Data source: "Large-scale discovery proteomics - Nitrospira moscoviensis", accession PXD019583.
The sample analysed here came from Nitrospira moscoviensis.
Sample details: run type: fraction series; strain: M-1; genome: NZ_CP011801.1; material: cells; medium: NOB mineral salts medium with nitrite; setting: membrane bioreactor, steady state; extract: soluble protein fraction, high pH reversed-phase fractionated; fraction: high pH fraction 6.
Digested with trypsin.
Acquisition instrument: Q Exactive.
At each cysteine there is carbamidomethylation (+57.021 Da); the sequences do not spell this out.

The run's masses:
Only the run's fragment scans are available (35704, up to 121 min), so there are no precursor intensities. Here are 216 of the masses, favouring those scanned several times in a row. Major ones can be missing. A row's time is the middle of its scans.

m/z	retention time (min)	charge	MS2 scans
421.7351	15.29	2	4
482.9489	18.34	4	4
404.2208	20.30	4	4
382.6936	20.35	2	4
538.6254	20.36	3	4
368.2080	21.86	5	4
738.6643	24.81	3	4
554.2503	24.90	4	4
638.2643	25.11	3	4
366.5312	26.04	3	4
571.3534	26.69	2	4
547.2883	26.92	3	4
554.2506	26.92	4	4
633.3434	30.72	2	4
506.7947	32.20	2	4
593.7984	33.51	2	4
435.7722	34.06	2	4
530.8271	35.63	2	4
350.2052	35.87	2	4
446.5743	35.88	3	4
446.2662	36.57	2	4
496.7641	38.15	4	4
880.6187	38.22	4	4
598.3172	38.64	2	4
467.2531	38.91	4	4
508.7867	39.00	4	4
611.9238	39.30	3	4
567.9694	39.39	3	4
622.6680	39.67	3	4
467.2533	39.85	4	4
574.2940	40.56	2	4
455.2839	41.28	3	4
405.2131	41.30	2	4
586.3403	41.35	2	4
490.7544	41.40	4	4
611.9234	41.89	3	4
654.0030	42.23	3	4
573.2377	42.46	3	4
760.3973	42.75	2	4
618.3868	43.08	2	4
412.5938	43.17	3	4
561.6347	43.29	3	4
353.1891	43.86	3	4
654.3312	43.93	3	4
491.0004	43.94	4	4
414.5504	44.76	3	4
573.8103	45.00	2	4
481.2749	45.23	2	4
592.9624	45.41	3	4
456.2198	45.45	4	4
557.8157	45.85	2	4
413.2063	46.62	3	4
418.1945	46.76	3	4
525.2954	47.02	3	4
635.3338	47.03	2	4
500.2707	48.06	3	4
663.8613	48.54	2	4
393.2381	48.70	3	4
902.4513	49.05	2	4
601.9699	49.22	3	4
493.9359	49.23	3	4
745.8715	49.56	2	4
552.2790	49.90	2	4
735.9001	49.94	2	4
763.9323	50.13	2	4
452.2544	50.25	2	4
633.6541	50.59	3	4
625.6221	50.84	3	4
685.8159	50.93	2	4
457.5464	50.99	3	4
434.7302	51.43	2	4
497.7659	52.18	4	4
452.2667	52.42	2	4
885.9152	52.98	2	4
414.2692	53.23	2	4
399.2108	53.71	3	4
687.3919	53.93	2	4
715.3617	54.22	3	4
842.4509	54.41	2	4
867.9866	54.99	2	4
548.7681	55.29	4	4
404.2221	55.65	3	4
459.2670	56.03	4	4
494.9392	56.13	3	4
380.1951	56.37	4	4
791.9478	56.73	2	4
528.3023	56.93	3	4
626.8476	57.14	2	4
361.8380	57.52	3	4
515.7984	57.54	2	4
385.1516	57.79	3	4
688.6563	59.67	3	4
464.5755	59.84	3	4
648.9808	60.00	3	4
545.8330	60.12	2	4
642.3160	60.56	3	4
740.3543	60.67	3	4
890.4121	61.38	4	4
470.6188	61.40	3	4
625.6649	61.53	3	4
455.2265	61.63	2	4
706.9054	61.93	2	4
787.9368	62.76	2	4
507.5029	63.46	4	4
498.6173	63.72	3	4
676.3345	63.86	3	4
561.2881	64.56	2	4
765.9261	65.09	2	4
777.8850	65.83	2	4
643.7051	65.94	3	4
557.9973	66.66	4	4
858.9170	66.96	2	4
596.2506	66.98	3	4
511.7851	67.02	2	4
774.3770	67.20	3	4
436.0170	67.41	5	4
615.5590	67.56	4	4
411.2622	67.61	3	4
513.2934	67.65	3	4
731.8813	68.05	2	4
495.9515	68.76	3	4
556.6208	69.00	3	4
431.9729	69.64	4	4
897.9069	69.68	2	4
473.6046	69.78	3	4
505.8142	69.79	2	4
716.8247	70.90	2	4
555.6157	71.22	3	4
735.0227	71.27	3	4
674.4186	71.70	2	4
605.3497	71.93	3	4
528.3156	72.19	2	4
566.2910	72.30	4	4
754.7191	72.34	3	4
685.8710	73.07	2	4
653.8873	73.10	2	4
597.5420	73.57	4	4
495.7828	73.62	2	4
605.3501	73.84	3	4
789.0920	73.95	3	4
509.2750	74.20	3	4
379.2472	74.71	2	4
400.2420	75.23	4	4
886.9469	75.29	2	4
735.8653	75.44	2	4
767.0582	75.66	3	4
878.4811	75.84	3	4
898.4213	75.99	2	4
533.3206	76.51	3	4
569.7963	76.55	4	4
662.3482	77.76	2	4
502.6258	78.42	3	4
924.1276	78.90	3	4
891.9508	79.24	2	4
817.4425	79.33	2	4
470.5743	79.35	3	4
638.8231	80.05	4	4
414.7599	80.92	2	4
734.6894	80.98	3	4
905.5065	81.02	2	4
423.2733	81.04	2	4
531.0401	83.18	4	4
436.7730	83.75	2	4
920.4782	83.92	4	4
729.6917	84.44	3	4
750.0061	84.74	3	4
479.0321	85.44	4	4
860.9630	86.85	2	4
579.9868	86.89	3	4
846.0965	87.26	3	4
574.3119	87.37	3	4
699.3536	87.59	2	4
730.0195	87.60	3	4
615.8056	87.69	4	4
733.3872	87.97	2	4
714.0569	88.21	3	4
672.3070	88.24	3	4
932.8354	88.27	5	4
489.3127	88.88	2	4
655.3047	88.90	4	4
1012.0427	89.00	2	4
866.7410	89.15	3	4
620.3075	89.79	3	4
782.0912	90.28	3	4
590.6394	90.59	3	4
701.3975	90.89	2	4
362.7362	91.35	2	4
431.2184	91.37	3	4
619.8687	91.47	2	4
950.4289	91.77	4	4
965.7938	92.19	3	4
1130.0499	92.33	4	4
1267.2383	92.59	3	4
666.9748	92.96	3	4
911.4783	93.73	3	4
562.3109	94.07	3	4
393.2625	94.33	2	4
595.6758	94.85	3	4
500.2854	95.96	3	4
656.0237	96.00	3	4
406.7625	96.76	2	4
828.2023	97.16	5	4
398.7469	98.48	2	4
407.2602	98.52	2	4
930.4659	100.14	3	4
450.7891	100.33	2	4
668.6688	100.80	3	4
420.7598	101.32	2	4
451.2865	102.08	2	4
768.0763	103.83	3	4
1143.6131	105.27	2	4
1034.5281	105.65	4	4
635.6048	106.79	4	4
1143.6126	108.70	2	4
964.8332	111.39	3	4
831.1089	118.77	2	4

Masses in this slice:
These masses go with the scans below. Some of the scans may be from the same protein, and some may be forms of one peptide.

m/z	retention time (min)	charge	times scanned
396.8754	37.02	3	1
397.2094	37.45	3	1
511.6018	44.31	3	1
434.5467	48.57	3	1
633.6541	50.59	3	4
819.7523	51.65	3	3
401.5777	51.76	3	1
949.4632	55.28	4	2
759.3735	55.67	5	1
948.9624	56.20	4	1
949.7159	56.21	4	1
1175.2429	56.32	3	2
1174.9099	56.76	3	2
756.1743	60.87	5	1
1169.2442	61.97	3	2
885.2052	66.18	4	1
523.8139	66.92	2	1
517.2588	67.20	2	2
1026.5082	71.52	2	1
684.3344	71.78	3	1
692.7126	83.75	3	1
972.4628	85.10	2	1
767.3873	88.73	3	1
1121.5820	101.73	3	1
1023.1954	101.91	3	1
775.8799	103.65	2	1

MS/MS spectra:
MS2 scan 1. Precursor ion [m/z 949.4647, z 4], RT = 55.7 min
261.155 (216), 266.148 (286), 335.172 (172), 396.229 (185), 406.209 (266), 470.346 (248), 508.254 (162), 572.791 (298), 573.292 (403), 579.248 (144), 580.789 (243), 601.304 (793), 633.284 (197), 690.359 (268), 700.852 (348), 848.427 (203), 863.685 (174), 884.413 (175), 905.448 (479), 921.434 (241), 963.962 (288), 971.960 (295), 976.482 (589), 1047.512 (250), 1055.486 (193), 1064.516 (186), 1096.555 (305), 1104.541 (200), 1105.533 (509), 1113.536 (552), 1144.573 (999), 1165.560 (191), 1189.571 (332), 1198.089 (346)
Assigned peaks: 261.155 (y2) | 690.359 (y6) | 848.427 (y8) | 905.448 (y9) | 976.482 (y10) | 1047.512 (y11) | 1144.573 (y12) | 572.791 (y12++) | 633.284 (b13++) | 971.960 (b20++) | 1113.536 (b23++) | 1055.486 (b22-NH3++) | 266.148 (internal PPA) | 573.292 (y12++ isotope)
Proposed peptide: DRSHAAGGM[Oxidation]TPPAALTPSHAPSVPAPSAPAAGSAAMNINK as its M+2 isotope
Probability: 0.85
Runners-up: something else (0.15)
Protein: Uncharacterized protein (NITMOv2_0954, A0A0K2G8V4)

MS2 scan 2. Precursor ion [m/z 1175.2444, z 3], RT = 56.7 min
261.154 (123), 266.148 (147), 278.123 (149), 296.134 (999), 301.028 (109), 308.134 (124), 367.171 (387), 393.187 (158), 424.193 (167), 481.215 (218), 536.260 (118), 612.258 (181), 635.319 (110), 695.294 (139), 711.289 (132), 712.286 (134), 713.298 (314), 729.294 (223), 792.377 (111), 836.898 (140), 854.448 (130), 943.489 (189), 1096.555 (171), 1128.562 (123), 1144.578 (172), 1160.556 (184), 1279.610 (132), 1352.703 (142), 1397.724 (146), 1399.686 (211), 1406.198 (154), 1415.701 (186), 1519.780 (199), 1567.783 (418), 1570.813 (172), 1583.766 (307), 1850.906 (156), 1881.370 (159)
Assigned peaks: 261.154 (y2) | 1144.578 (y12) | 1399.686 (y15) | 1567.783 (y17) | 296.134 (b3) | 367.171 (b4) | 424.193 (b5) | 481.215 (b6) | 729.294 (b8) | 1279.610 (b14) | 278.123 (b3-H2O) | 711.289 (b8-H2O) | 1160.556 (b13-H2O) | 266.148 (internal PPA) | 393.187 (internal PSHA) | 712.286 (b8-H2O isotope)
Proposed peptide: SHAAGGM[Oxidation]TPPAALTPSHAPSVPAPSAPAAGSAAMNINK as its M+2 isotope
Probability: 0.60
Runners-up: SHAAGGMTPPAALTPSHAPSVPAPSAPAAGSAAM[Oxidation]NINK as its M+2 isotope (0.10); SHAAGGMTP[Oxidation]PAALTPSHAPSVPAPSAPAAGSAAMNINK as its M+2 isotope (0.10); SHAAGGMTPP[Oxidation]AALTPSHAPSVPAPSAPAAGSAAMNINK as its M+2 isotope (0.10)
Same sequence; the site is what is uncertain.
Protein: Uncharacterized protein (NITMOv2_0954, A0A0K2G8V4)

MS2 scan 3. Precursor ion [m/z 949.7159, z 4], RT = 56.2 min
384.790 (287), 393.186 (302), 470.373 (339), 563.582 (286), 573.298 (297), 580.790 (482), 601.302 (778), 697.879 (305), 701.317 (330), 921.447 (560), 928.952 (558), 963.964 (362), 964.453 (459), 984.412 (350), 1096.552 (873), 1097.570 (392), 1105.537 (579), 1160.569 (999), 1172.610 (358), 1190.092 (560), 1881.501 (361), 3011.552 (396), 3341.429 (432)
Assigned peaks: 921.447 (y9) | 1160.569 (y12) | 580.790 (y12++) | 963.964 (b20++) | 1105.537 (b23++) | 393.186 (internal PSHA)
Proposed peptide: DRSHAAGGMTPPAALTPSHAPSVPAPSAPAAGSAAM[Oxidation]NINK as its M+3 isotope
Probability: 0.60
Runners-up: something else (0.40)
Protein: Uncharacterized protein (NITMOv2_0954, A0A0K2G8V4), if the peptide is right

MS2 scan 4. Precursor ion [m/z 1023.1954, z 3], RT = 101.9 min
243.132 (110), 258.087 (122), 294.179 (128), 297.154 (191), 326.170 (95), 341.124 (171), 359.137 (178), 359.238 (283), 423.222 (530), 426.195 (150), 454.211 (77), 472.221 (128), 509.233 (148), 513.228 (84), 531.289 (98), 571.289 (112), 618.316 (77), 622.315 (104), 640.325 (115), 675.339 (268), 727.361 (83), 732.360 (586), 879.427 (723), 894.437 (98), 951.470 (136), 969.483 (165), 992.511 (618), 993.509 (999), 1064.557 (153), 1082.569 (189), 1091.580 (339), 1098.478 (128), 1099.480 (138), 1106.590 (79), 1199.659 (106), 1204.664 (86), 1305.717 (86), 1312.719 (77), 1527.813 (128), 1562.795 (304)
Assigned peaks: 359.238 (y3) | 531.289 (y5) | 618.316 (y6) | 675.339 (y7) | 732.360 (y8) | 879.427 (y9) | 992.511 (y10) | 1091.580 (y11) | 1204.664 (y12) | 1305.717 (y13) | 1562.795 (y15) | 243.132 (b2) | 969.483 (b9) | 1082.569 (b10) | 951.470 (b9-H2O) | 1064.557 (b10-H2O) | 258.087 (internal PC) | 294.179 (internal PPV) | 297.154 (internal PAQ) | 326.170 (internal PVE) | 341.124 (internal PCT-H2O) | 359.137 (internal PCT) | 423.222 (internal PPVE) | 426.195 (internal PAQE) | 472.221 (internal PCTL) | 571.289 (internal PCTLV) | 640.325 (internal PAQETL) | 993.509 (y10 isotope)
Proposed peptide: IEISPAQETLPPVEPCTLVIFGGSGDLAR as its M+1 isotope
Probability: 0.99
Runners-up: n/a
Protein: Glucose-6-phosphate 1-dehydrogenase (zwf1, A0A0K2GB65)

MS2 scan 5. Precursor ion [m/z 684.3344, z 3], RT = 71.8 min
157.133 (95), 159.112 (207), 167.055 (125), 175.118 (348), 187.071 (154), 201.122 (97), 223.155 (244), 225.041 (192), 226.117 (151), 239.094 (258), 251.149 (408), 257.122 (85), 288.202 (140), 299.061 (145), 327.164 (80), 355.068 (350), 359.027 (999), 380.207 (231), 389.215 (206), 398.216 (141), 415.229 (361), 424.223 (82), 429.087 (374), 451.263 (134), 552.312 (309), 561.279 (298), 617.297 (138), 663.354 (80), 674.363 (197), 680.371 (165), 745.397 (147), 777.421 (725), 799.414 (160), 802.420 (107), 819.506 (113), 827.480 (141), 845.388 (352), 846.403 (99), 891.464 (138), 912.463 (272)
Assigned peaks: 175.118 (y1) | 288.202 (y2) | 451.263 (y3) | 552.312 (y4) | 680.371 (y5) | 777.421 (y6) | 389.215 (y6++) | 891.464 (y7) | 251.149 (b2) | 398.216 (b3) | 561.279 (b4) | 674.363 (b5) | 745.397 (b6) | 802.420 (b7) | 380.207 (b3-H2O) | 223.155 (a2) | 187.071 (internal GE) | 226.117 (internal PQ) | 327.164 (internal PQT) | 424.223 (internal LFY)
Proposed peptide: HLFYLAGENDNPQTYLR
Probability: 0.99
Runners-up: n/a
Protein: Glucose-6-phosphate 1-dehydrogenase (zwf1, A0A0K2GB65)

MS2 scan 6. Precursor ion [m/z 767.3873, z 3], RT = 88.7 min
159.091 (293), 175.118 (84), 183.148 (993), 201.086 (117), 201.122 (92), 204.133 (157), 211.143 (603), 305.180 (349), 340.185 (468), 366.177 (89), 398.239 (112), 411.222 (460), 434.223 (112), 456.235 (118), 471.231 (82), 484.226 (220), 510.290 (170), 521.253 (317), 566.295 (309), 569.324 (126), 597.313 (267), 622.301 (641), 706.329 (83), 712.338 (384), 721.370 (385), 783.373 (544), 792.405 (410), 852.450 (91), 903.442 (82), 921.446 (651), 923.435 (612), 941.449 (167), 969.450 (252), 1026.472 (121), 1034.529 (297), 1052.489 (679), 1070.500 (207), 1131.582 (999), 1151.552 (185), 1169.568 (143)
Assigned peaks: 204.133 (y2) | 305.180 (y3) | 434.223 (y4) | 521.253 (y5) | 622.301 (y6) | 721.370 (y7) | 792.405 (y8) | 921.446 (y9) | 1034.529 (y10) | 1131.582 (y11) | 566.295 (y11++) | 484.226 (b4) | 597.313 (b5) | 712.338 (b6) | 783.373 (b7) | 969.450 (b8) | 1070.500 (b9) | 1169.568 (b10) | 903.442 (y9-H2O) | 1052.489 (b9-H2O) | 1151.552 (b10-H2O) | 456.235 (a4) | 183.148 (internal PL-CO) | 201.086 (internal EA) | 201.122 (internal TV) | 211.143 (internal PL) | 340.185 (internal PLE) | 366.177 (internal HLD) | 411.222 (internal PLEA) | 510.290 (internal PLEAV) | 159.091 (imm(W))
Proposed peptide: AFQHLDAWTVPLEAVTSETGK
Probability: 0.99
Runners-up: n/a
Protein: Putative Peptidase U62, TldE-like (NITMOv2_4830, A0A0K2GJR6)

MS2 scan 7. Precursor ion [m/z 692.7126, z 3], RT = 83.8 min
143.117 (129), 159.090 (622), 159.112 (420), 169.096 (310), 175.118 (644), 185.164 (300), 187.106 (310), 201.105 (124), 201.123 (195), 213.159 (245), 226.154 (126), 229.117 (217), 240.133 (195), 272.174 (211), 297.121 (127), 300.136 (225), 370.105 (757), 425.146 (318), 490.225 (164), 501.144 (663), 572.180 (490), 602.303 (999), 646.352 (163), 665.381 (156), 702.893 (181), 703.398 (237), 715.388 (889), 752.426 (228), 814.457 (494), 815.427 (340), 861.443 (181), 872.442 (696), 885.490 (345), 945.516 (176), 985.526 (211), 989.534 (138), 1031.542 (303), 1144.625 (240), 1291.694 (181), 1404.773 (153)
Assigned peaks: 175.118 (y1) | 490.225 (y4) | 861.443 (y7) | 1031.542 (y9) | 1144.625 (y10) | 1291.694 (y11) | 646.352 (y11++) | 1404.773 (y12) | 702.893 (y12++) | 752.426 (y13++) | 945.516 (y17++) | 187.106 (b2) | 169.096 (b2-H2O) | 240.133 (b3-H2O) | 885.490 (b17-NH3++) | 159.112 (a2) | 703.398 (y12++ isotope)
Proposed peptide: VSASDLVLFLGLKKDEADR
Probability: 0.99
Runners-up: n/a
Protein: Uncharacterized protein (NITMOv2_0954, A0A0K2G8V4)

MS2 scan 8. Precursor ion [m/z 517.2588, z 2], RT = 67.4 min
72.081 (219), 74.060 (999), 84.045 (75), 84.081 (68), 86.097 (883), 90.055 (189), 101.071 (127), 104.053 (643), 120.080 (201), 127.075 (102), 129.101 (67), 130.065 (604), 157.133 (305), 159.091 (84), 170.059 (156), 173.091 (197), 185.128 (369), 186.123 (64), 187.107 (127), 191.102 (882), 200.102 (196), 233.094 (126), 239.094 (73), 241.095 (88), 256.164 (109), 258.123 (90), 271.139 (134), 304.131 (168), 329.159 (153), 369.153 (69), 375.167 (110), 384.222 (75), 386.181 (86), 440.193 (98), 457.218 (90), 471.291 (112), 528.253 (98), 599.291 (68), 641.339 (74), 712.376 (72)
Assigned peaks: 90.055 (y1) | 191.102 (y2) | 185.128 (b2) | 256.164 (b3) | 384.222 (b4) | 641.339 (b6) | 712.376 (b7) | 173.091 (y2-H2O) | 304.131 (y3-H2O) | 375.167 (y4-H2O) | 157.133 (a2) | 200.102 (internal AQ) | 233.094 (internal MT) | 258.123 (internal WA) | 271.139 (internal AAQ) | 329.159 (internal WAA) | 386.181 (internal AQW) | 457.218 (internal AAQW) | 74.060 (imm(T)) | 84.045 (imm(Q-NH3)) | 86.097 (imm(L/I)) | 101.071 (imm(Q)) | 104.053 (imm(M)) | 159.091 (imm(W))
Proposed peptide: LAAQWAAMTA
Probability: 0.99
Runners-up: n/a
Protein: D-alanine aminotransferase (dat, A0A0K2GIU1)

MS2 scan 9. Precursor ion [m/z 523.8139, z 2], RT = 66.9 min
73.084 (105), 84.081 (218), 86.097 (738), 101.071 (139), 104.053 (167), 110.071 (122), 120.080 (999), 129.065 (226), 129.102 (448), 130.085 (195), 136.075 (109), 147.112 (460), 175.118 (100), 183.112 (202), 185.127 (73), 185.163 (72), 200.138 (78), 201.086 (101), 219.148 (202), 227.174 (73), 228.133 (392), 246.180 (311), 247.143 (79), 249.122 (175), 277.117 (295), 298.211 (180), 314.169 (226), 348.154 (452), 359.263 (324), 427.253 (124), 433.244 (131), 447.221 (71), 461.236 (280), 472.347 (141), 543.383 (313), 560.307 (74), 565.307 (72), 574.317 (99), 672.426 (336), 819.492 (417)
Assigned peaks: 147.112 (y1) | 246.180 (y2) | 359.263 (y3) | 472.347 (y4) | 543.383 (y5) | 672.426 (y6) | 819.492 (y7) | 129.065 (b2) | 228.133 (b3) | 129.102 (y1-H2O) | 130.085 (y1-NH3) | 101.071 (a2) | 200.138 (a3) | 185.127 (internal AI) | 201.086 (internal EA) | 219.148 (internal VF-CO) | 227.174 (internal IL) | 247.143 (internal VF) | 249.122 (internal FE-CO) | 277.117 (internal FE) | 298.211 (internal AIL) | 314.169 (internal EAI) | 348.154 (internal FEA) | 427.253 (internal EAIL) | 447.221 (internal VFEA) | 461.236 (internal FEAI) | 84.081 (imm(K-NH3)) | 86.097 (imm(L/I)) | 120.080 (imm(F))
Proposed peptide: AGVFEAILVK
Probability: 0.99
Runners-up: n/a
Protein: D-alanine aminotransferase (dat, A0A0K2GIU1)

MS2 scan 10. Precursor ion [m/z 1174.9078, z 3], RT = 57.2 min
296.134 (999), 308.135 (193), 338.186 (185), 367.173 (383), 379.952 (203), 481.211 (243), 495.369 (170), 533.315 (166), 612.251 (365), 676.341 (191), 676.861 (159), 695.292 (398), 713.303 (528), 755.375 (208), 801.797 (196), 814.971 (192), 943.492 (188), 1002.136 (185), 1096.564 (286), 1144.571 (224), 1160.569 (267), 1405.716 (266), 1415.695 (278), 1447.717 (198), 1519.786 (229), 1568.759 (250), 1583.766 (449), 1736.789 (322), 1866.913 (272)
Assigned peaks: 1160.569 (y12) | 1415.695 (y15) | 1583.766 (y17) | 1866.913 (y20) | 296.134 (b3) | 367.173 (b4) | 481.211 (b6) | 612.251 (b7) | 713.303 (b8) | 1447.717 (b16) | 1096.564 (y12-CH4SO) | 1519.786 (y17-CH4SO) | 695.292 (b8-H2O) | 1144.571 (b13-H2O)
Proposed peptide: SHAAGGMTPPAALTPSHAPSVPAPSAPAAGSAAM[Oxidation]NINK as its M+1 isotope
Probability: 0.90
Runners-up: n/a
Protein: Uncharacterized protein (NITMOv2_0954, A0A0K2G8V4)

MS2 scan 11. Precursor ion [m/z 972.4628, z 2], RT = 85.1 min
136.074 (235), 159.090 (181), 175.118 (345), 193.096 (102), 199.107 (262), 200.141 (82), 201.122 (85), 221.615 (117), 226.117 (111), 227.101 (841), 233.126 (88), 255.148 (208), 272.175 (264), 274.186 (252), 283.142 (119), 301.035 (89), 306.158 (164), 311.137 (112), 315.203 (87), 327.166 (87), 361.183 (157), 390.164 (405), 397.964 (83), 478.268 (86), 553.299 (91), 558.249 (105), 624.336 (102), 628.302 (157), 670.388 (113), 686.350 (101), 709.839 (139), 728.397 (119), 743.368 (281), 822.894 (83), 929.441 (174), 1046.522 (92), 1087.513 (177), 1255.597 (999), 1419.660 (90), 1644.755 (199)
Assigned peaks: 175.118 (y1) | 361.183 (y3) | 686.350 (y6) | 743.368 (y7) | 929.441 (y8) | 1087.513 (y10) | 1255.597 (y12) | 628.302 (y12++) | 709.839 (y13++) | 1644.755 (y15) | 822.894 (y15++) | 272.175 (a2) | 199.107 (internal PE-CO) | 226.117 (internal PAG) | 227.101 (internal PE) | 327.166 (internal PAGT) | 390.164 (internal PEY) | 136.074 (imm(Y)) | 159.090 (imm(W))
Proposed peptide: WLPEYPAGTWGPVEADR
Probability: 0.99
Runners-up: n/a
Protein: Glucose-6-phosphate 1-dehydrogenase (zwf1, A0A0K2GB65)

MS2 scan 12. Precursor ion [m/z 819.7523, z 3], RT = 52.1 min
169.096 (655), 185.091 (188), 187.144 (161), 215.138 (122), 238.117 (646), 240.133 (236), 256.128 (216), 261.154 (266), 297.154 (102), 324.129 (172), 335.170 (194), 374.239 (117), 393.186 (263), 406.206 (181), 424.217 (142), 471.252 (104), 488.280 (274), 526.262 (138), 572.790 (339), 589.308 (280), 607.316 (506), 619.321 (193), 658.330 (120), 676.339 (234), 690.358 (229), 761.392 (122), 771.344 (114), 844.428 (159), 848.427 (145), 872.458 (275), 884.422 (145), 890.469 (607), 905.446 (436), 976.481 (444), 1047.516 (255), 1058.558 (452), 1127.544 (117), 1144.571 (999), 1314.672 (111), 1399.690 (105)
Assigned peaks: 261.154 (y2) | 374.239 (y3) | 488.280 (y4) | 619.321 (y5) | 690.358 (y6) | 761.392 (y7) | 848.427 (y8) | 905.446 (y9) | 976.481 (y10) | 1047.516 (y11) | 1144.571 (y12) | 572.790 (y12++) | 1399.690 (y15) | 215.138 (b2) | 607.316 (b6) | 890.469 (b9) | 1058.558 (b11) | 471.252 (y4-NH3) | 1127.544 (y12-NH3) | 589.308 (b6-H2O) | 872.458 (b9-H2O) | 187.144 (a2) | 169.096 (internal AP) | 185.091 (internal PS) | 238.117 (internal APS-H2O) | 240.133 (internal APA) | 256.128 (internal APS) | 297.154 (internal PAAG) | 393.186 (internal PSHA) | 424.217 (internal PAPSA)
Proposed peptide: LTPSHAPSVPAPSAPAAGSAAMNINK
Probability: 0.99
Runners-up: n/a
Protein: Uncharacterized protein (NITMOv2_0954, A0A0K2G8V4)

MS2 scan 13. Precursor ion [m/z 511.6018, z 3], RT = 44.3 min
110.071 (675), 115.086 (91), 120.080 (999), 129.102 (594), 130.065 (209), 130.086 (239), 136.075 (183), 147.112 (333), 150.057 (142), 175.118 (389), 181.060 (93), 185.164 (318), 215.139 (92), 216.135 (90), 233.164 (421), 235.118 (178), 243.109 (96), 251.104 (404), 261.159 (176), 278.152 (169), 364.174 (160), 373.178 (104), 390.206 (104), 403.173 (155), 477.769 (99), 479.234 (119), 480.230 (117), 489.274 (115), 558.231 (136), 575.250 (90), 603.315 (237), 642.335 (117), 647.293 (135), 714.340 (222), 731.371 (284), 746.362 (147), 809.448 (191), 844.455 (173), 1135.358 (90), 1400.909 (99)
Assigned peaks: 175.118 (y1) | 390.206 (y3) | 489.274 (y4) | 603.315 (y5) | 731.371 (y6) | 844.455 (y7) | 575.250 (b5) | 373.178 (y3-NH3) | 714.340 (y6-NH3) | 558.231 (b5-NH3) | 120.080 (imm(F))
Proposed peptide: FANNQIIQNVNTR as its M+1 isotope
Probability: 0.99
Runners-up: n/a
Protein: Putative Peptidase U62, TldE-like (NITMOv2_4830, A0A0K2GJR6)

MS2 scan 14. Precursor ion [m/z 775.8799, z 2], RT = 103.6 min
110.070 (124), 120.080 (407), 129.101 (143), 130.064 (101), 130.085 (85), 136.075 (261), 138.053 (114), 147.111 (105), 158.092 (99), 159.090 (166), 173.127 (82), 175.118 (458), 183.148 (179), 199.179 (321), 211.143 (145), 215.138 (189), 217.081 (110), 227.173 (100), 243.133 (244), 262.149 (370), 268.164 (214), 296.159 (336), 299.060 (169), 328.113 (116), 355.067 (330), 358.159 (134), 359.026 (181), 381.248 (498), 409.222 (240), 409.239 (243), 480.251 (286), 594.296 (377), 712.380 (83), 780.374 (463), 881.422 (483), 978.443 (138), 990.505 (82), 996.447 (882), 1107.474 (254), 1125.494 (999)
Assigned peaks: 175.118 (y1) | 262.149 (y2) | 480.251 (y4) | 594.296 (y5) | 780.374 (y6) | 881.422 (y7) | 996.447 (y8) | 1125.494 (y9) | 158.092 (y1-NH3) | 978.443 (y8-H2O) | 1107.474 (y9-H2O) | 296.159 (b3-NH3) | 409.239 (b4-NH3) | 199.179 (internal LI-CO) | 215.138 (internal IE-CO) | 217.081 (internal DT) | 227.173 (internal LI) | 243.133 (internal IE) | 358.159 (internal IED) | 120.080 (imm(F)) | 159.090 (imm(W))
Proposed peptide: QALIEDTWNAFSR
Probability: 0.99
Runners-up: n/a
Protein: Glucose-6-phosphate 1-dehydrogenase (zwf1, A0A0K2GB65)

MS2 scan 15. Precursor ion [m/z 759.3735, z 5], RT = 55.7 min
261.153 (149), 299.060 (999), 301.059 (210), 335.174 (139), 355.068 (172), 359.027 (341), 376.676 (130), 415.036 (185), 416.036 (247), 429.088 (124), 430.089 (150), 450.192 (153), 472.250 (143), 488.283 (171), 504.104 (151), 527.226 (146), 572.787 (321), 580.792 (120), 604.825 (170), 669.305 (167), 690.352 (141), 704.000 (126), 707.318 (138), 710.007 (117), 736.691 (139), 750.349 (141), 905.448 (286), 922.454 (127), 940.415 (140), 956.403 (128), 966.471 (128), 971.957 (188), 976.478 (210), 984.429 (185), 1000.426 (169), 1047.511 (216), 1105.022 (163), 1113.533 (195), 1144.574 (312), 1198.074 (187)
Relative to scan 12, this peptide measures about 1335.60 Da heavier. Recurring here: scan 12's y2, y4, y6, y9, y10, y11, y12 and y12++.
Assigned peaks: 261.153 (y2) | 488.283 (y4) | 690.352 (y6) | 905.448 (y9) | 976.478 (y10) | 1047.511 (y11) | 1144.574 (y12) | 572.787 (y12++) | 376.676 (b8++) | 450.192 (b9++) | 1000.426 (b10) | 971.957 (b20++) | 1113.533 (b23++) | 1105.022 (b23-NH3++)
Proposed peptide: DRSHAAGGM[Oxidation]TPPAALTPSHAPSVPAPSAPAAGSAAMNINK
Probability: 0.90
Runners-up: n/a
Protein: Uncharacterized protein (NITMOv2_0954, A0A0K2G8V4)

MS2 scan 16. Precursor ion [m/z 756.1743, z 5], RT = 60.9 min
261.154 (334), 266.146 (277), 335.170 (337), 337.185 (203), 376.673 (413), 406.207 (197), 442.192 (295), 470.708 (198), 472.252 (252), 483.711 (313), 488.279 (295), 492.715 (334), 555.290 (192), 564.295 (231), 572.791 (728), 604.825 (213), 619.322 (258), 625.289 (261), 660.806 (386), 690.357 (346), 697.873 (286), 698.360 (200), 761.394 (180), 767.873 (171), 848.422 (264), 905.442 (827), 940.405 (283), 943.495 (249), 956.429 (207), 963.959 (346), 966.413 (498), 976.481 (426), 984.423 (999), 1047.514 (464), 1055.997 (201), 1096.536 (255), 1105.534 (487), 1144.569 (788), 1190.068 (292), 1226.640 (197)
Relative to scan 15, the neutral mass is about 16.00 Da lighter. Shared peaks include scan 15's y2, y4, y6, y9, y10, y11, y12 and y12++. Shifted by that mass, divided by the ion's charge: that scan's b9++ to 442.192, b10 to 984.423, b20++ to 963.959, b23++ to 1105.534.
Assigned peaks: 261.154 (y2) | 488.279 (y4) | 619.322 (y5) | 690.357 (y6) | 761.394 (y7) | 848.422 (y8) | 905.442 (y9) | 976.481 (y10) | 1047.514 (y11) | 1144.569 (y12) | 572.791 (y12++) | 376.673 (b8++) | 442.192 (b9++) | 984.423 (b10) | 492.715 (b10++) | 625.289 (b13++) | 660.806 (b14++) | 767.873 (b16++) | 963.959 (b20++) | 1055.997 (b22++) | 1105.534 (b23++) | 966.413 (b10-H2O) | 483.711 (b10-H2O++) | 1096.536 (b23-H2O++) | 956.429 (a10) | 266.146 (internal PPA) | 337.185 (internal PPAA)
Proposed peptide: DRSHAAGGMTPPAALTPSHAPSVPAPSAPAAGSAAMNINK
Probability: 0.90
Runners-up: n/a
Protein: Uncharacterized protein (NITMOv2_0954, A0A0K2G8V4)

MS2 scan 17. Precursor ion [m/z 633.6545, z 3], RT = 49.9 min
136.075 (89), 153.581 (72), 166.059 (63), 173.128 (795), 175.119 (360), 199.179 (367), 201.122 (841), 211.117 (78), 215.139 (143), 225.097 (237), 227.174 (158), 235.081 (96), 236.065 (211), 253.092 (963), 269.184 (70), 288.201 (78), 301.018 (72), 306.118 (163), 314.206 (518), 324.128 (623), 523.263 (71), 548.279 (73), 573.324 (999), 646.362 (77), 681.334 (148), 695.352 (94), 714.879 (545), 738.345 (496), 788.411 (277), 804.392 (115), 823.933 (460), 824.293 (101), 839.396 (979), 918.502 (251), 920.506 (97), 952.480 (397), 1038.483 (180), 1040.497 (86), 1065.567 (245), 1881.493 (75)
Assigned peaks: 175.119 (y1) | 288.201 (y2) | 918.502 (y8) | 573.324 (y10++) | 714.879 (y13++) | 788.411 (y14++) | 823.933 (y15++) | 253.092 (b2) | 324.128 (b3) | 235.081 (b2-H2O) | 306.118 (b3-H2O) | 681.334 (b13-H2O++) | 225.097 (a2) | 215.139 (internal TI)
Proposed peptide: DHAFPADARPTTVMTIR
Probability: 0.90
Runners-up: n/a
Protein: D-alanine aminotransferase (dat, A0A0K2GIU1)
Likely co-fragmented peptide: TVLITGGTGSFGR (2+), giving 201.122 (b2) | 314.206 (b3) | 523.263 (y5) | 738.345 (y8) | 839.396 (y9) | 952.480 (y10) | 1065.567 (y11)

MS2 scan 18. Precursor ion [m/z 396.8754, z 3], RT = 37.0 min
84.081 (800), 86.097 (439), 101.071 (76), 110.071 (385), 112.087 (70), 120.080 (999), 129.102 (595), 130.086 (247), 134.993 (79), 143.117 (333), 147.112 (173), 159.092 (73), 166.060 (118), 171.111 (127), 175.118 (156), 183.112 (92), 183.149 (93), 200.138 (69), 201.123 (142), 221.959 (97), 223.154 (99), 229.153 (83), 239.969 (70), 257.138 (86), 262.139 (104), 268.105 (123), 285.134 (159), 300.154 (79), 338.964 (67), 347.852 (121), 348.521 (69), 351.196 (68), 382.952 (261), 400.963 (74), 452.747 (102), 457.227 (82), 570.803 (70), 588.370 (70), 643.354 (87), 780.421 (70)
Assigned peaks: 147.112 (y1) | 262.139 (y2) | 452.747 (y7++) | 347.852 (y8+++) | 285.134 (b2) | 351.196 (b5++) | 129.102 (y1-H2O) | 130.086 (y1-NH3) | 780.421 (b6-H2O) | 257.138 (a2) | 84.081 (imm(K-NH3)) | 86.097 (imm(L/I)) | 110.071 (imm(H)) | 112.087 (imm(R-NH3)) | 120.080 (imm(F))
Proposed peptide: FHIRFPEDK
Probability: 0.99
Runners-up: n/a
Protein: NIL domain-containing protein (NITMOv2_2401, A0A0K2GCX8)

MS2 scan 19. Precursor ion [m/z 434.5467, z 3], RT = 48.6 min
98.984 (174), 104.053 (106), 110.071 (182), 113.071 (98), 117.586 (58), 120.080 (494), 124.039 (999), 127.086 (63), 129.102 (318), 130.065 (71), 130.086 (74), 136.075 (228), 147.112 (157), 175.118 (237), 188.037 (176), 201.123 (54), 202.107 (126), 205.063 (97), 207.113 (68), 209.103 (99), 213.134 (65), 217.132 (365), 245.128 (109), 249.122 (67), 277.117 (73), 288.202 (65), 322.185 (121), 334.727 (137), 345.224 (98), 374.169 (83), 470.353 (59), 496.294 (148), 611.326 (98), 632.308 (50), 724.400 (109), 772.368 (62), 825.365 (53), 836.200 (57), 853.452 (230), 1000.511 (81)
Assigned peaks: 175.118 (y1) | 288.202 (y2) | 213.134 (y3++) | 496.294 (y4) | 611.326 (y5) | 724.400 (y6) | 853.452 (y7) | 1000.511 (y8) | 205.063 (b2) | 322.185 (internal AHL) | 374.169 (internal PFE) | 104.053 (imm(M)) | 110.071 (imm(H)) | 120.080 (imm(F))
Proposed peptide: GM[Oxidation]PFELDAHLR
Probability: 0.99
Runners-up: n/a
Protein: D-alanine aminotransferase (dat, A0A0K2GIU1)

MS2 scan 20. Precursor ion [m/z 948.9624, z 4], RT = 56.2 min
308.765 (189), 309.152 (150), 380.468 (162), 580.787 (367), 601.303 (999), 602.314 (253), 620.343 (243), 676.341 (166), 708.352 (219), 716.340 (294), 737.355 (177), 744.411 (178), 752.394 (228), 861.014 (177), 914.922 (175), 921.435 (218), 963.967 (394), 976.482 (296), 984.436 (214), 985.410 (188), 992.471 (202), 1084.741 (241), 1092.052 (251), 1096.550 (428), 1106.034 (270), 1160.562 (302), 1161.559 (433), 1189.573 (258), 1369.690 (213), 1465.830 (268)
Against scan 16, the neutral mass is about 15.99 Da heavier. Shared peaks include that scan's b10 and b20++. Moved by the same mass, divided by the ion's charge: that scan's y9 to 921.435, y10 to 992.471, y12 to 1160.562, y12++ to 580.787.
Assigned peaks: 921.435 (y9) | 992.471 (y10) | 1160.562 (y12) | 580.787 (y12++) | 708.352 (y15++) | 984.436 (b10) | 963.967 (b20++) | 737.355 (b23+++) | 1189.573 (b25++) | 676.341 (y15-CH4SO++) | 1161.559 (y12 isotope)
Proposed peptide: DRSHAAGGMTPPAALTPSHAPSVPAPSAPAAGSAAM[Oxidation]NINK
Probability: 0.60
Runners-up: something else (0.40)
Protein: Uncharacterized protein (NITMOv2_0954, A0A0K2G8V4), if the peptide is right

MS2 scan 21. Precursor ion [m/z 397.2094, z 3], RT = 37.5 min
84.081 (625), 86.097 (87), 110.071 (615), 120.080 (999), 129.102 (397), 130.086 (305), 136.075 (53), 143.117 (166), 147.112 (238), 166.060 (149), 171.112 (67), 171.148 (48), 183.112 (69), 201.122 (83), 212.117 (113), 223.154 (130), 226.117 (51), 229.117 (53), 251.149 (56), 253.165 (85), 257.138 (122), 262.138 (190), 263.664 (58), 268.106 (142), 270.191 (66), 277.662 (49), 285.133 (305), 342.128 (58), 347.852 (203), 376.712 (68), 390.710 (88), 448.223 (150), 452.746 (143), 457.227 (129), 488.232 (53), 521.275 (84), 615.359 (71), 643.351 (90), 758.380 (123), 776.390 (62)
Assigned peaks: 147.112 (y1) | 262.138 (y2) | 488.232 (y4) | 452.746 (y7++) | 521.275 (y8++) | 347.852 (y8+++) | 285.133 (b2) | 277.662 (b4++) | 129.102 (y1-H2O) | 130.086 (y1-NH3) | 257.138 (a2) | 223.154 (internal HI-CO) | 251.149 (internal HI) | 270.191 (internal IR) | 342.128 (internal PED) | 84.081 (imm(K-NH3)) | 86.097 (imm(L/I)) | 110.071 (imm(H)) | 120.080 (imm(F))
Proposed peptide: FHIRFPEDK as its M+1 isotope
Probability: 0.99
Runners-up: n/a
Protein: NIL domain-containing protein (NITMOv2_2401, A0A0K2GCX8)

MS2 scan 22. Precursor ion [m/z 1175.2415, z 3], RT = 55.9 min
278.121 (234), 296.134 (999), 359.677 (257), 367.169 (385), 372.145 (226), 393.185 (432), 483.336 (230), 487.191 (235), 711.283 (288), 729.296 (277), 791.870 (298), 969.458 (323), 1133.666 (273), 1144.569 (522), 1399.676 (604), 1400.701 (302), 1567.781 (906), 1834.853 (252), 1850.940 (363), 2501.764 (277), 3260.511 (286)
Assigned peaks: 1144.569 (y12) | 1399.676 (y15) | 1567.781 (y17) | 1850.940 (y20) | 296.134 (b3) | 367.169 (b4) | 729.296 (b8) | 278.121 (b3-H2O) | 711.283 (b8-H2O) | 791.870 (b17-H2O++) | 393.185 (internal PSHA)
Proposed peptide: SHAAGGM[Oxidation]TPPAALTPSHAPSVPAPSAPAAGSAAMNINK as its M+2 isotope
Probability: 0.60
Runners-up: something else (0.40)
Protein: Uncharacterized protein (NITMOv2_0954, A0A0K2G8V4), if the peptide is right

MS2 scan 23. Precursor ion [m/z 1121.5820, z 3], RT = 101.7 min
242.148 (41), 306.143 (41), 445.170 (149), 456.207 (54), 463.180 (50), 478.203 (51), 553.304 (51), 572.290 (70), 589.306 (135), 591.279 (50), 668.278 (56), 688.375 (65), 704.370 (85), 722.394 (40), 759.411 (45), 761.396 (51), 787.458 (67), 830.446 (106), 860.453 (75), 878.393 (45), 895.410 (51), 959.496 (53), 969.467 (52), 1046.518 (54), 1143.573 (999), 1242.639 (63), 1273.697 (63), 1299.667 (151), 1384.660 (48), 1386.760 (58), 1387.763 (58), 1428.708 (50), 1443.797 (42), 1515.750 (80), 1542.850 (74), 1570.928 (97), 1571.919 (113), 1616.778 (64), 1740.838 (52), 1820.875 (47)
Assigned peaks: 589.306 (y4) | 688.375 (y5) | 759.411 (y6) | 830.446 (y7) | 959.496 (y8) | 1046.518 (y9) | 1143.573 (y10) | 572.290 (y10++) | 1242.639 (y11) | 1299.667 (y12) | 1428.708 (y13) | 1515.750 (y14) | 1616.778 (y15) | 1820.875 (y17) | 1273.697 (b12) | 1386.760 (b13) | 1443.797 (b14) | 722.394 (b14++) | 1542.850 (b15) | 553.304 (b5-NH3) | 242.148 (internal LQ) | 306.143 (internal GFT) | 456.207 (internal PSEAA) | 478.203 (internal PGHAD) | 1387.763 (b13 isotope)
Proposed peptide: LTLQNLPGHADLLGVGFTSEGVPSEAAVWIDR
Probability: 0.99
Runners-up: n/a
Protein: Putative Peptidase U62, TldE-like (NITMOv2_4830, A0A0K2GJR6)

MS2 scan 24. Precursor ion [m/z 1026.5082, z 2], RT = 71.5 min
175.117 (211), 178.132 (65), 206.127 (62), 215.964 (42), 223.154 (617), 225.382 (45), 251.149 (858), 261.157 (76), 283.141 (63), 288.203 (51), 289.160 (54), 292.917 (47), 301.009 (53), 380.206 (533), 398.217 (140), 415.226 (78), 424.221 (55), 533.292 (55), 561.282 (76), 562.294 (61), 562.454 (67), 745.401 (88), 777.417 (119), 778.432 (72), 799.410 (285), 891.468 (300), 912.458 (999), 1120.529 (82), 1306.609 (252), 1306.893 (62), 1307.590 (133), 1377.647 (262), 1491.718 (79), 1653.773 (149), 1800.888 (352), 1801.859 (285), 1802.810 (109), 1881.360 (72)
Assigned peaks: 175.117 (y1) | 288.203 (y2) | 777.417 (y6) | 891.468 (y7) | 1120.529 (y9) | 1306.609 (y11) | 1377.647 (y12) | 1653.773 (y14) | 1800.888 (y15) | 251.149 (b2) | 398.217 (b3) | 561.282 (b4) | 745.401 (b6) | 380.206 (b3-H2O) | 223.154 (a2) | 261.157 (internal LF) | 424.221 (internal LFY)
Proposed peptide: HLFYLAGENDNPQTYLR as its M+1 isotope
Probability: 0.90
Runners-up: n/a
Protein: Glucose-6-phosphate 1-dehydrogenase (zwf1, A0A0K2GB65)

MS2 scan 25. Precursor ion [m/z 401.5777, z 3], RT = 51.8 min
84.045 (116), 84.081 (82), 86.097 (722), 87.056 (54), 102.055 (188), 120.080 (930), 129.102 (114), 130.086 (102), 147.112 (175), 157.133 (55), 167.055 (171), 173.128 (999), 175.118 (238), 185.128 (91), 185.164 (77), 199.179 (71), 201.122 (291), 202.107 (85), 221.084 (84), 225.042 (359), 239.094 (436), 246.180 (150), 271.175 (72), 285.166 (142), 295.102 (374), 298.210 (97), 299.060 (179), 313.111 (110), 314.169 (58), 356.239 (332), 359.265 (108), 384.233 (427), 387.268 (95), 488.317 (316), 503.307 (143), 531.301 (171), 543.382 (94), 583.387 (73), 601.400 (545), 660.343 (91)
Relative to scan 9, the neutral mass is about 156.10 Da heavier. The peaks in common include scan 9's y1, y2, y3 and y5. Shifted by that mass: scan 9's b2 to 285.166 (b3 here), b3 to 384.233 (b4 here).
Assigned peaks: 147.112 (y1) | 246.180 (y2) | 359.265 (y3) | 543.382 (y5) | 285.166 (b3) | 384.233 (b4) | 531.301 (b5) | 660.343 (b6) | 129.102 (y1-H2O) | 130.086 (y1-NH3) | 356.239 (a4) | 503.307 (a5) | 298.210 (internal AIL) | 314.169 (internal EAI) | 84.045 (imm(E-H2O)) | 84.081 (imm(K-NH3)) | 86.097 (imm(L/I)) | 102.055 (imm(E)) | 120.080 (imm(F))
Proposed peptide: RAGVFEAILVK
Probability: 0.99
Runners-up: n/a
Protein: D-alanine aminotransferase (dat, A0A0K2GIU1)

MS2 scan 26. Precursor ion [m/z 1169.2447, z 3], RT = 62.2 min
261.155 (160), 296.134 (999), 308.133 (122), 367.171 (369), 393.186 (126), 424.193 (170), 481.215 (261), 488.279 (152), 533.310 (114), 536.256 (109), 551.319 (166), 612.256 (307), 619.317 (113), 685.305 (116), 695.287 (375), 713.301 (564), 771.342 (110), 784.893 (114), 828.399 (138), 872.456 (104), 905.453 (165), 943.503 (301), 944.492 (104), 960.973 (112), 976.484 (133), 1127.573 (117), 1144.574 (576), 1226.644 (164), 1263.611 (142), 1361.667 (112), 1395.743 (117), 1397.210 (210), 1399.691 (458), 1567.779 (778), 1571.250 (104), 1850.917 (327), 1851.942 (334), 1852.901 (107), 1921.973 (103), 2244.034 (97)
Compared with scan 16, the neutral mass is about 271.12 Da lighter. The peaks in common include scan 16's y2, y4, y5, y9, y10 and y12. Shifted by that mass, divided by the ion's charge: scan 16's b10 to 713.301 (b8 here), b20++ to 828.399 (b18++ here).
Assigned peaks: 261.155 (y2) | 488.279 (y4) | 619.317 (y5) | 905.453 (y9) | 976.484 (y10) | 1144.574 (y12) | 1399.691 (y15) | 1567.779 (y17) | 1850.917 (y20) | 1921.973 (y21) | 1397.210 (y30++) | 296.134 (b3) | 367.171 (b4) | 424.193 (b5) | 481.215 (b6) | 612.256 (b7) | 713.301 (b8) | 1263.611 (b14) | 828.399 (b18++) | 695.287 (b8-H2O) | 960.973 (b21-H2O++) | 685.305 (a8) | 393.186 (internal PSHA) | 551.319 (internal PPAALT)
Proposed peptide: SHAAGGMTPPAALTPSHAPSVPAPSAPAAGSAAMNINK
Probability: 0.90
Runners-up: n/a
Protein: Uncharacterized protein (NITMOv2_0954, A0A0K2G8V4)

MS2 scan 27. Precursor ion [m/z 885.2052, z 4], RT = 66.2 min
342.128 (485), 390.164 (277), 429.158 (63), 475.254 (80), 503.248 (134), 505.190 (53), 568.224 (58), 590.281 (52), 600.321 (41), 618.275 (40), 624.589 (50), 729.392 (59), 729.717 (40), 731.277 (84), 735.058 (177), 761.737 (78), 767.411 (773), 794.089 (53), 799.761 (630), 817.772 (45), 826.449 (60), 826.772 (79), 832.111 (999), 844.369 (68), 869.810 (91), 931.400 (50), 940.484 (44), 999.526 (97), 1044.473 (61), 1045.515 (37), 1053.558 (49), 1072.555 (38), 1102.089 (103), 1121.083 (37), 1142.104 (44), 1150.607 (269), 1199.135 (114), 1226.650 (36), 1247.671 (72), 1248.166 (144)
Assigned peaks: 940.484 (y10) | 1053.558 (y21++) | 1102.089 (y22++) | 735.058 (y22+++) | 1150.607 (y23++) | 767.411 (y23+++) | 1199.135 (y24++) | 799.761 (y24+++) | 1247.671 (y25++) | 832.111 (y25+++) | 869.810 (y26+++) | 931.400 (b8) | 1044.473 (b9) | 1142.104 (y23-NH3++) | 342.128 (internal PED) | 390.164 (internal PEY) | 429.158 (internal SPED) | 503.248 (internal PEYL) | 505.190 (internal DPEY) | 568.224 (internal PEDPE) | 1248.166 (y25++ isotope)
Proposed peptide: LSPEDPEYLPPPPPTAFPARPTARPETAAAGPAR
Probability: 0.60
Runners-up: something else (0.40)
Protein: Putative Peptidase U62, TldE-like (NITMOv2_4830, A0A0K2GJR6), if the peptide is right

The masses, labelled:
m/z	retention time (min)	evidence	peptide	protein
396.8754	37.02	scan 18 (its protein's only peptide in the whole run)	FHIRFPEDK	NIL domain-containing protein (A0A0K2GCX8) (rests on one peptide)
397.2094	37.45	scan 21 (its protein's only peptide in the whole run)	FHIRFPEDK as its M+1 isotope	NIL domain-containing protein (A0A0K2GCX8) (rests on one peptide)
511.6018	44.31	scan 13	FANNQIIQNVNTR as its M+1 isotope	Putative Peptidase U62, TldE-like (A0A0K2GJR6)
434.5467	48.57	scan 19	GM[Oxidation]PFELDAHLR	dat
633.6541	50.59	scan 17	DHAFPADARPTTVMTIR	dat
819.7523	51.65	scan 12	LTPSHAPSVPAPSAPAAGSAAMNINK	Uncharacterized protein (A0A0K2G8V4)
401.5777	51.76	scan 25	RAGVFEAILVK	dat
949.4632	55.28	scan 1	DRSHAAGGM[Oxidation]TPPAALTPSHAPSVPAPSAPAAGSAAMNINK as its M+2 isotope	Uncharacterized protein (A0A0K2G8V4)
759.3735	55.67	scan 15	DRSHAAGGM[Oxidation]TPPAALTPSHAPSVPAPSAPAAGSAAMNINK	Uncharacterized protein (A0A0K2G8V4)
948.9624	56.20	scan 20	DRSHAAGGMTPPAALTPSHAPSVPAPSAPAAGSAAM[Oxidation]NINK (uncertain)	Uncharacterized protein (A0A0K2G8V4), if the peptide is right
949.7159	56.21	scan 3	DRSHAAGGMTPPAALTPSHAPSVPAPSAPAAGSAAM[Oxidation]NINK as its M+3 isotope (uncertain)	Uncharacterized protein (A0A0K2G8V4), if the peptide is right
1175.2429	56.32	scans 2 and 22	SHAAGGM[Oxidation]TPPAALTPSHAPSVPAPSAPAAGSAAMNINK as its M+2 isotope (site uncertain)	Uncharacterized protein (A0A0K2G8V4)
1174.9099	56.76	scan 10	SHAAGGMTPPAALTPSHAPSVPAPSAPAAGSAAM[Oxidation]NINK as its M+1 isotope	Uncharacterized protein (A0A0K2G8V4)
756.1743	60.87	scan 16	DRSHAAGGMTPPAALTPSHAPSVPAPSAPAAGSAAMNINK	Uncharacterized protein (A0A0K2G8V4)
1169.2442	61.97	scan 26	SHAAGGMTPPAALTPSHAPSVPAPSAPAAGSAAMNINK	Uncharacterized protein (A0A0K2G8V4)
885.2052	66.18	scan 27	LSPEDPEYLPPPPPTAFPARPTARPETAAAGPAR (uncertain)	Putative Peptidase U62, TldE-like (A0A0K2GJR6), if the peptide is right
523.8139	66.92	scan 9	AGVFEAILVK	dat
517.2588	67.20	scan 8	LAAQWAAMTA	dat
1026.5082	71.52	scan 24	HLFYLAGENDNPQTYLR as its M+1 isotope	zwf1
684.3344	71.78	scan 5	HLFYLAGENDNPQTYLR	zwf1
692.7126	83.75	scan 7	VSASDLVLFLGLKKDEADR	Uncharacterized protein (A0A0K2G8V4)
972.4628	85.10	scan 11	WLPEYPAGTWGPVEADR	zwf1
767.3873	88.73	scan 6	AFQHLDAWTVPLEAVTSETGK	Putative Peptidase U62, TldE-like (A0A0K2GJR6)
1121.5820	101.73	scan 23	LTLQNLPGHADLLGVGFTSEGVPSEAAVWIDR	Putative Peptidase U62, TldE-like (A0A0K2GJR6)
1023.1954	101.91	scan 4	IEISPAQETLPPVEPCTLVIFGGSGDLAR as its M+1 isotope	zwf1
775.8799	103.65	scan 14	QALIEDTWNAFSR	zwf1

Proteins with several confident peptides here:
- Scans 1, 2, 7, 10, 12, 15, 16 and 26: 4 peptides of Uncharacterized protein (NITMOv2_0954, A0A0K2G8V4). These scans cover residues 136-194 of its 229 residues. Scans 3, 20 and 22 may belong here too.
- Scans 4, 5, 11, 14 and 24: 4 peptides of Glucose-6-phosphate 1-dehydrogenase (zwf1, A0A0K2GB65). These scans cover residues 8-36, 85-114 and 486-502 of its 514 residues.
- Scans 6, 13 and 23: 3 peptides of Putative Peptidase U62, TldE-like (NITMOv2_4830, A0A0K2GJR6). These scans cover residues 49-61, 278-309 and 409-429 of its 448 residues. Scan 27 may belong here too.
- Scans 8, 9, 17, 19 and 25: 5 peptides of D-alanine aminotransferase (dat, A0A0K2GIU1). These scans cover residues 50-60, 110-126, 172-182 and 279-288 of its 288 residues.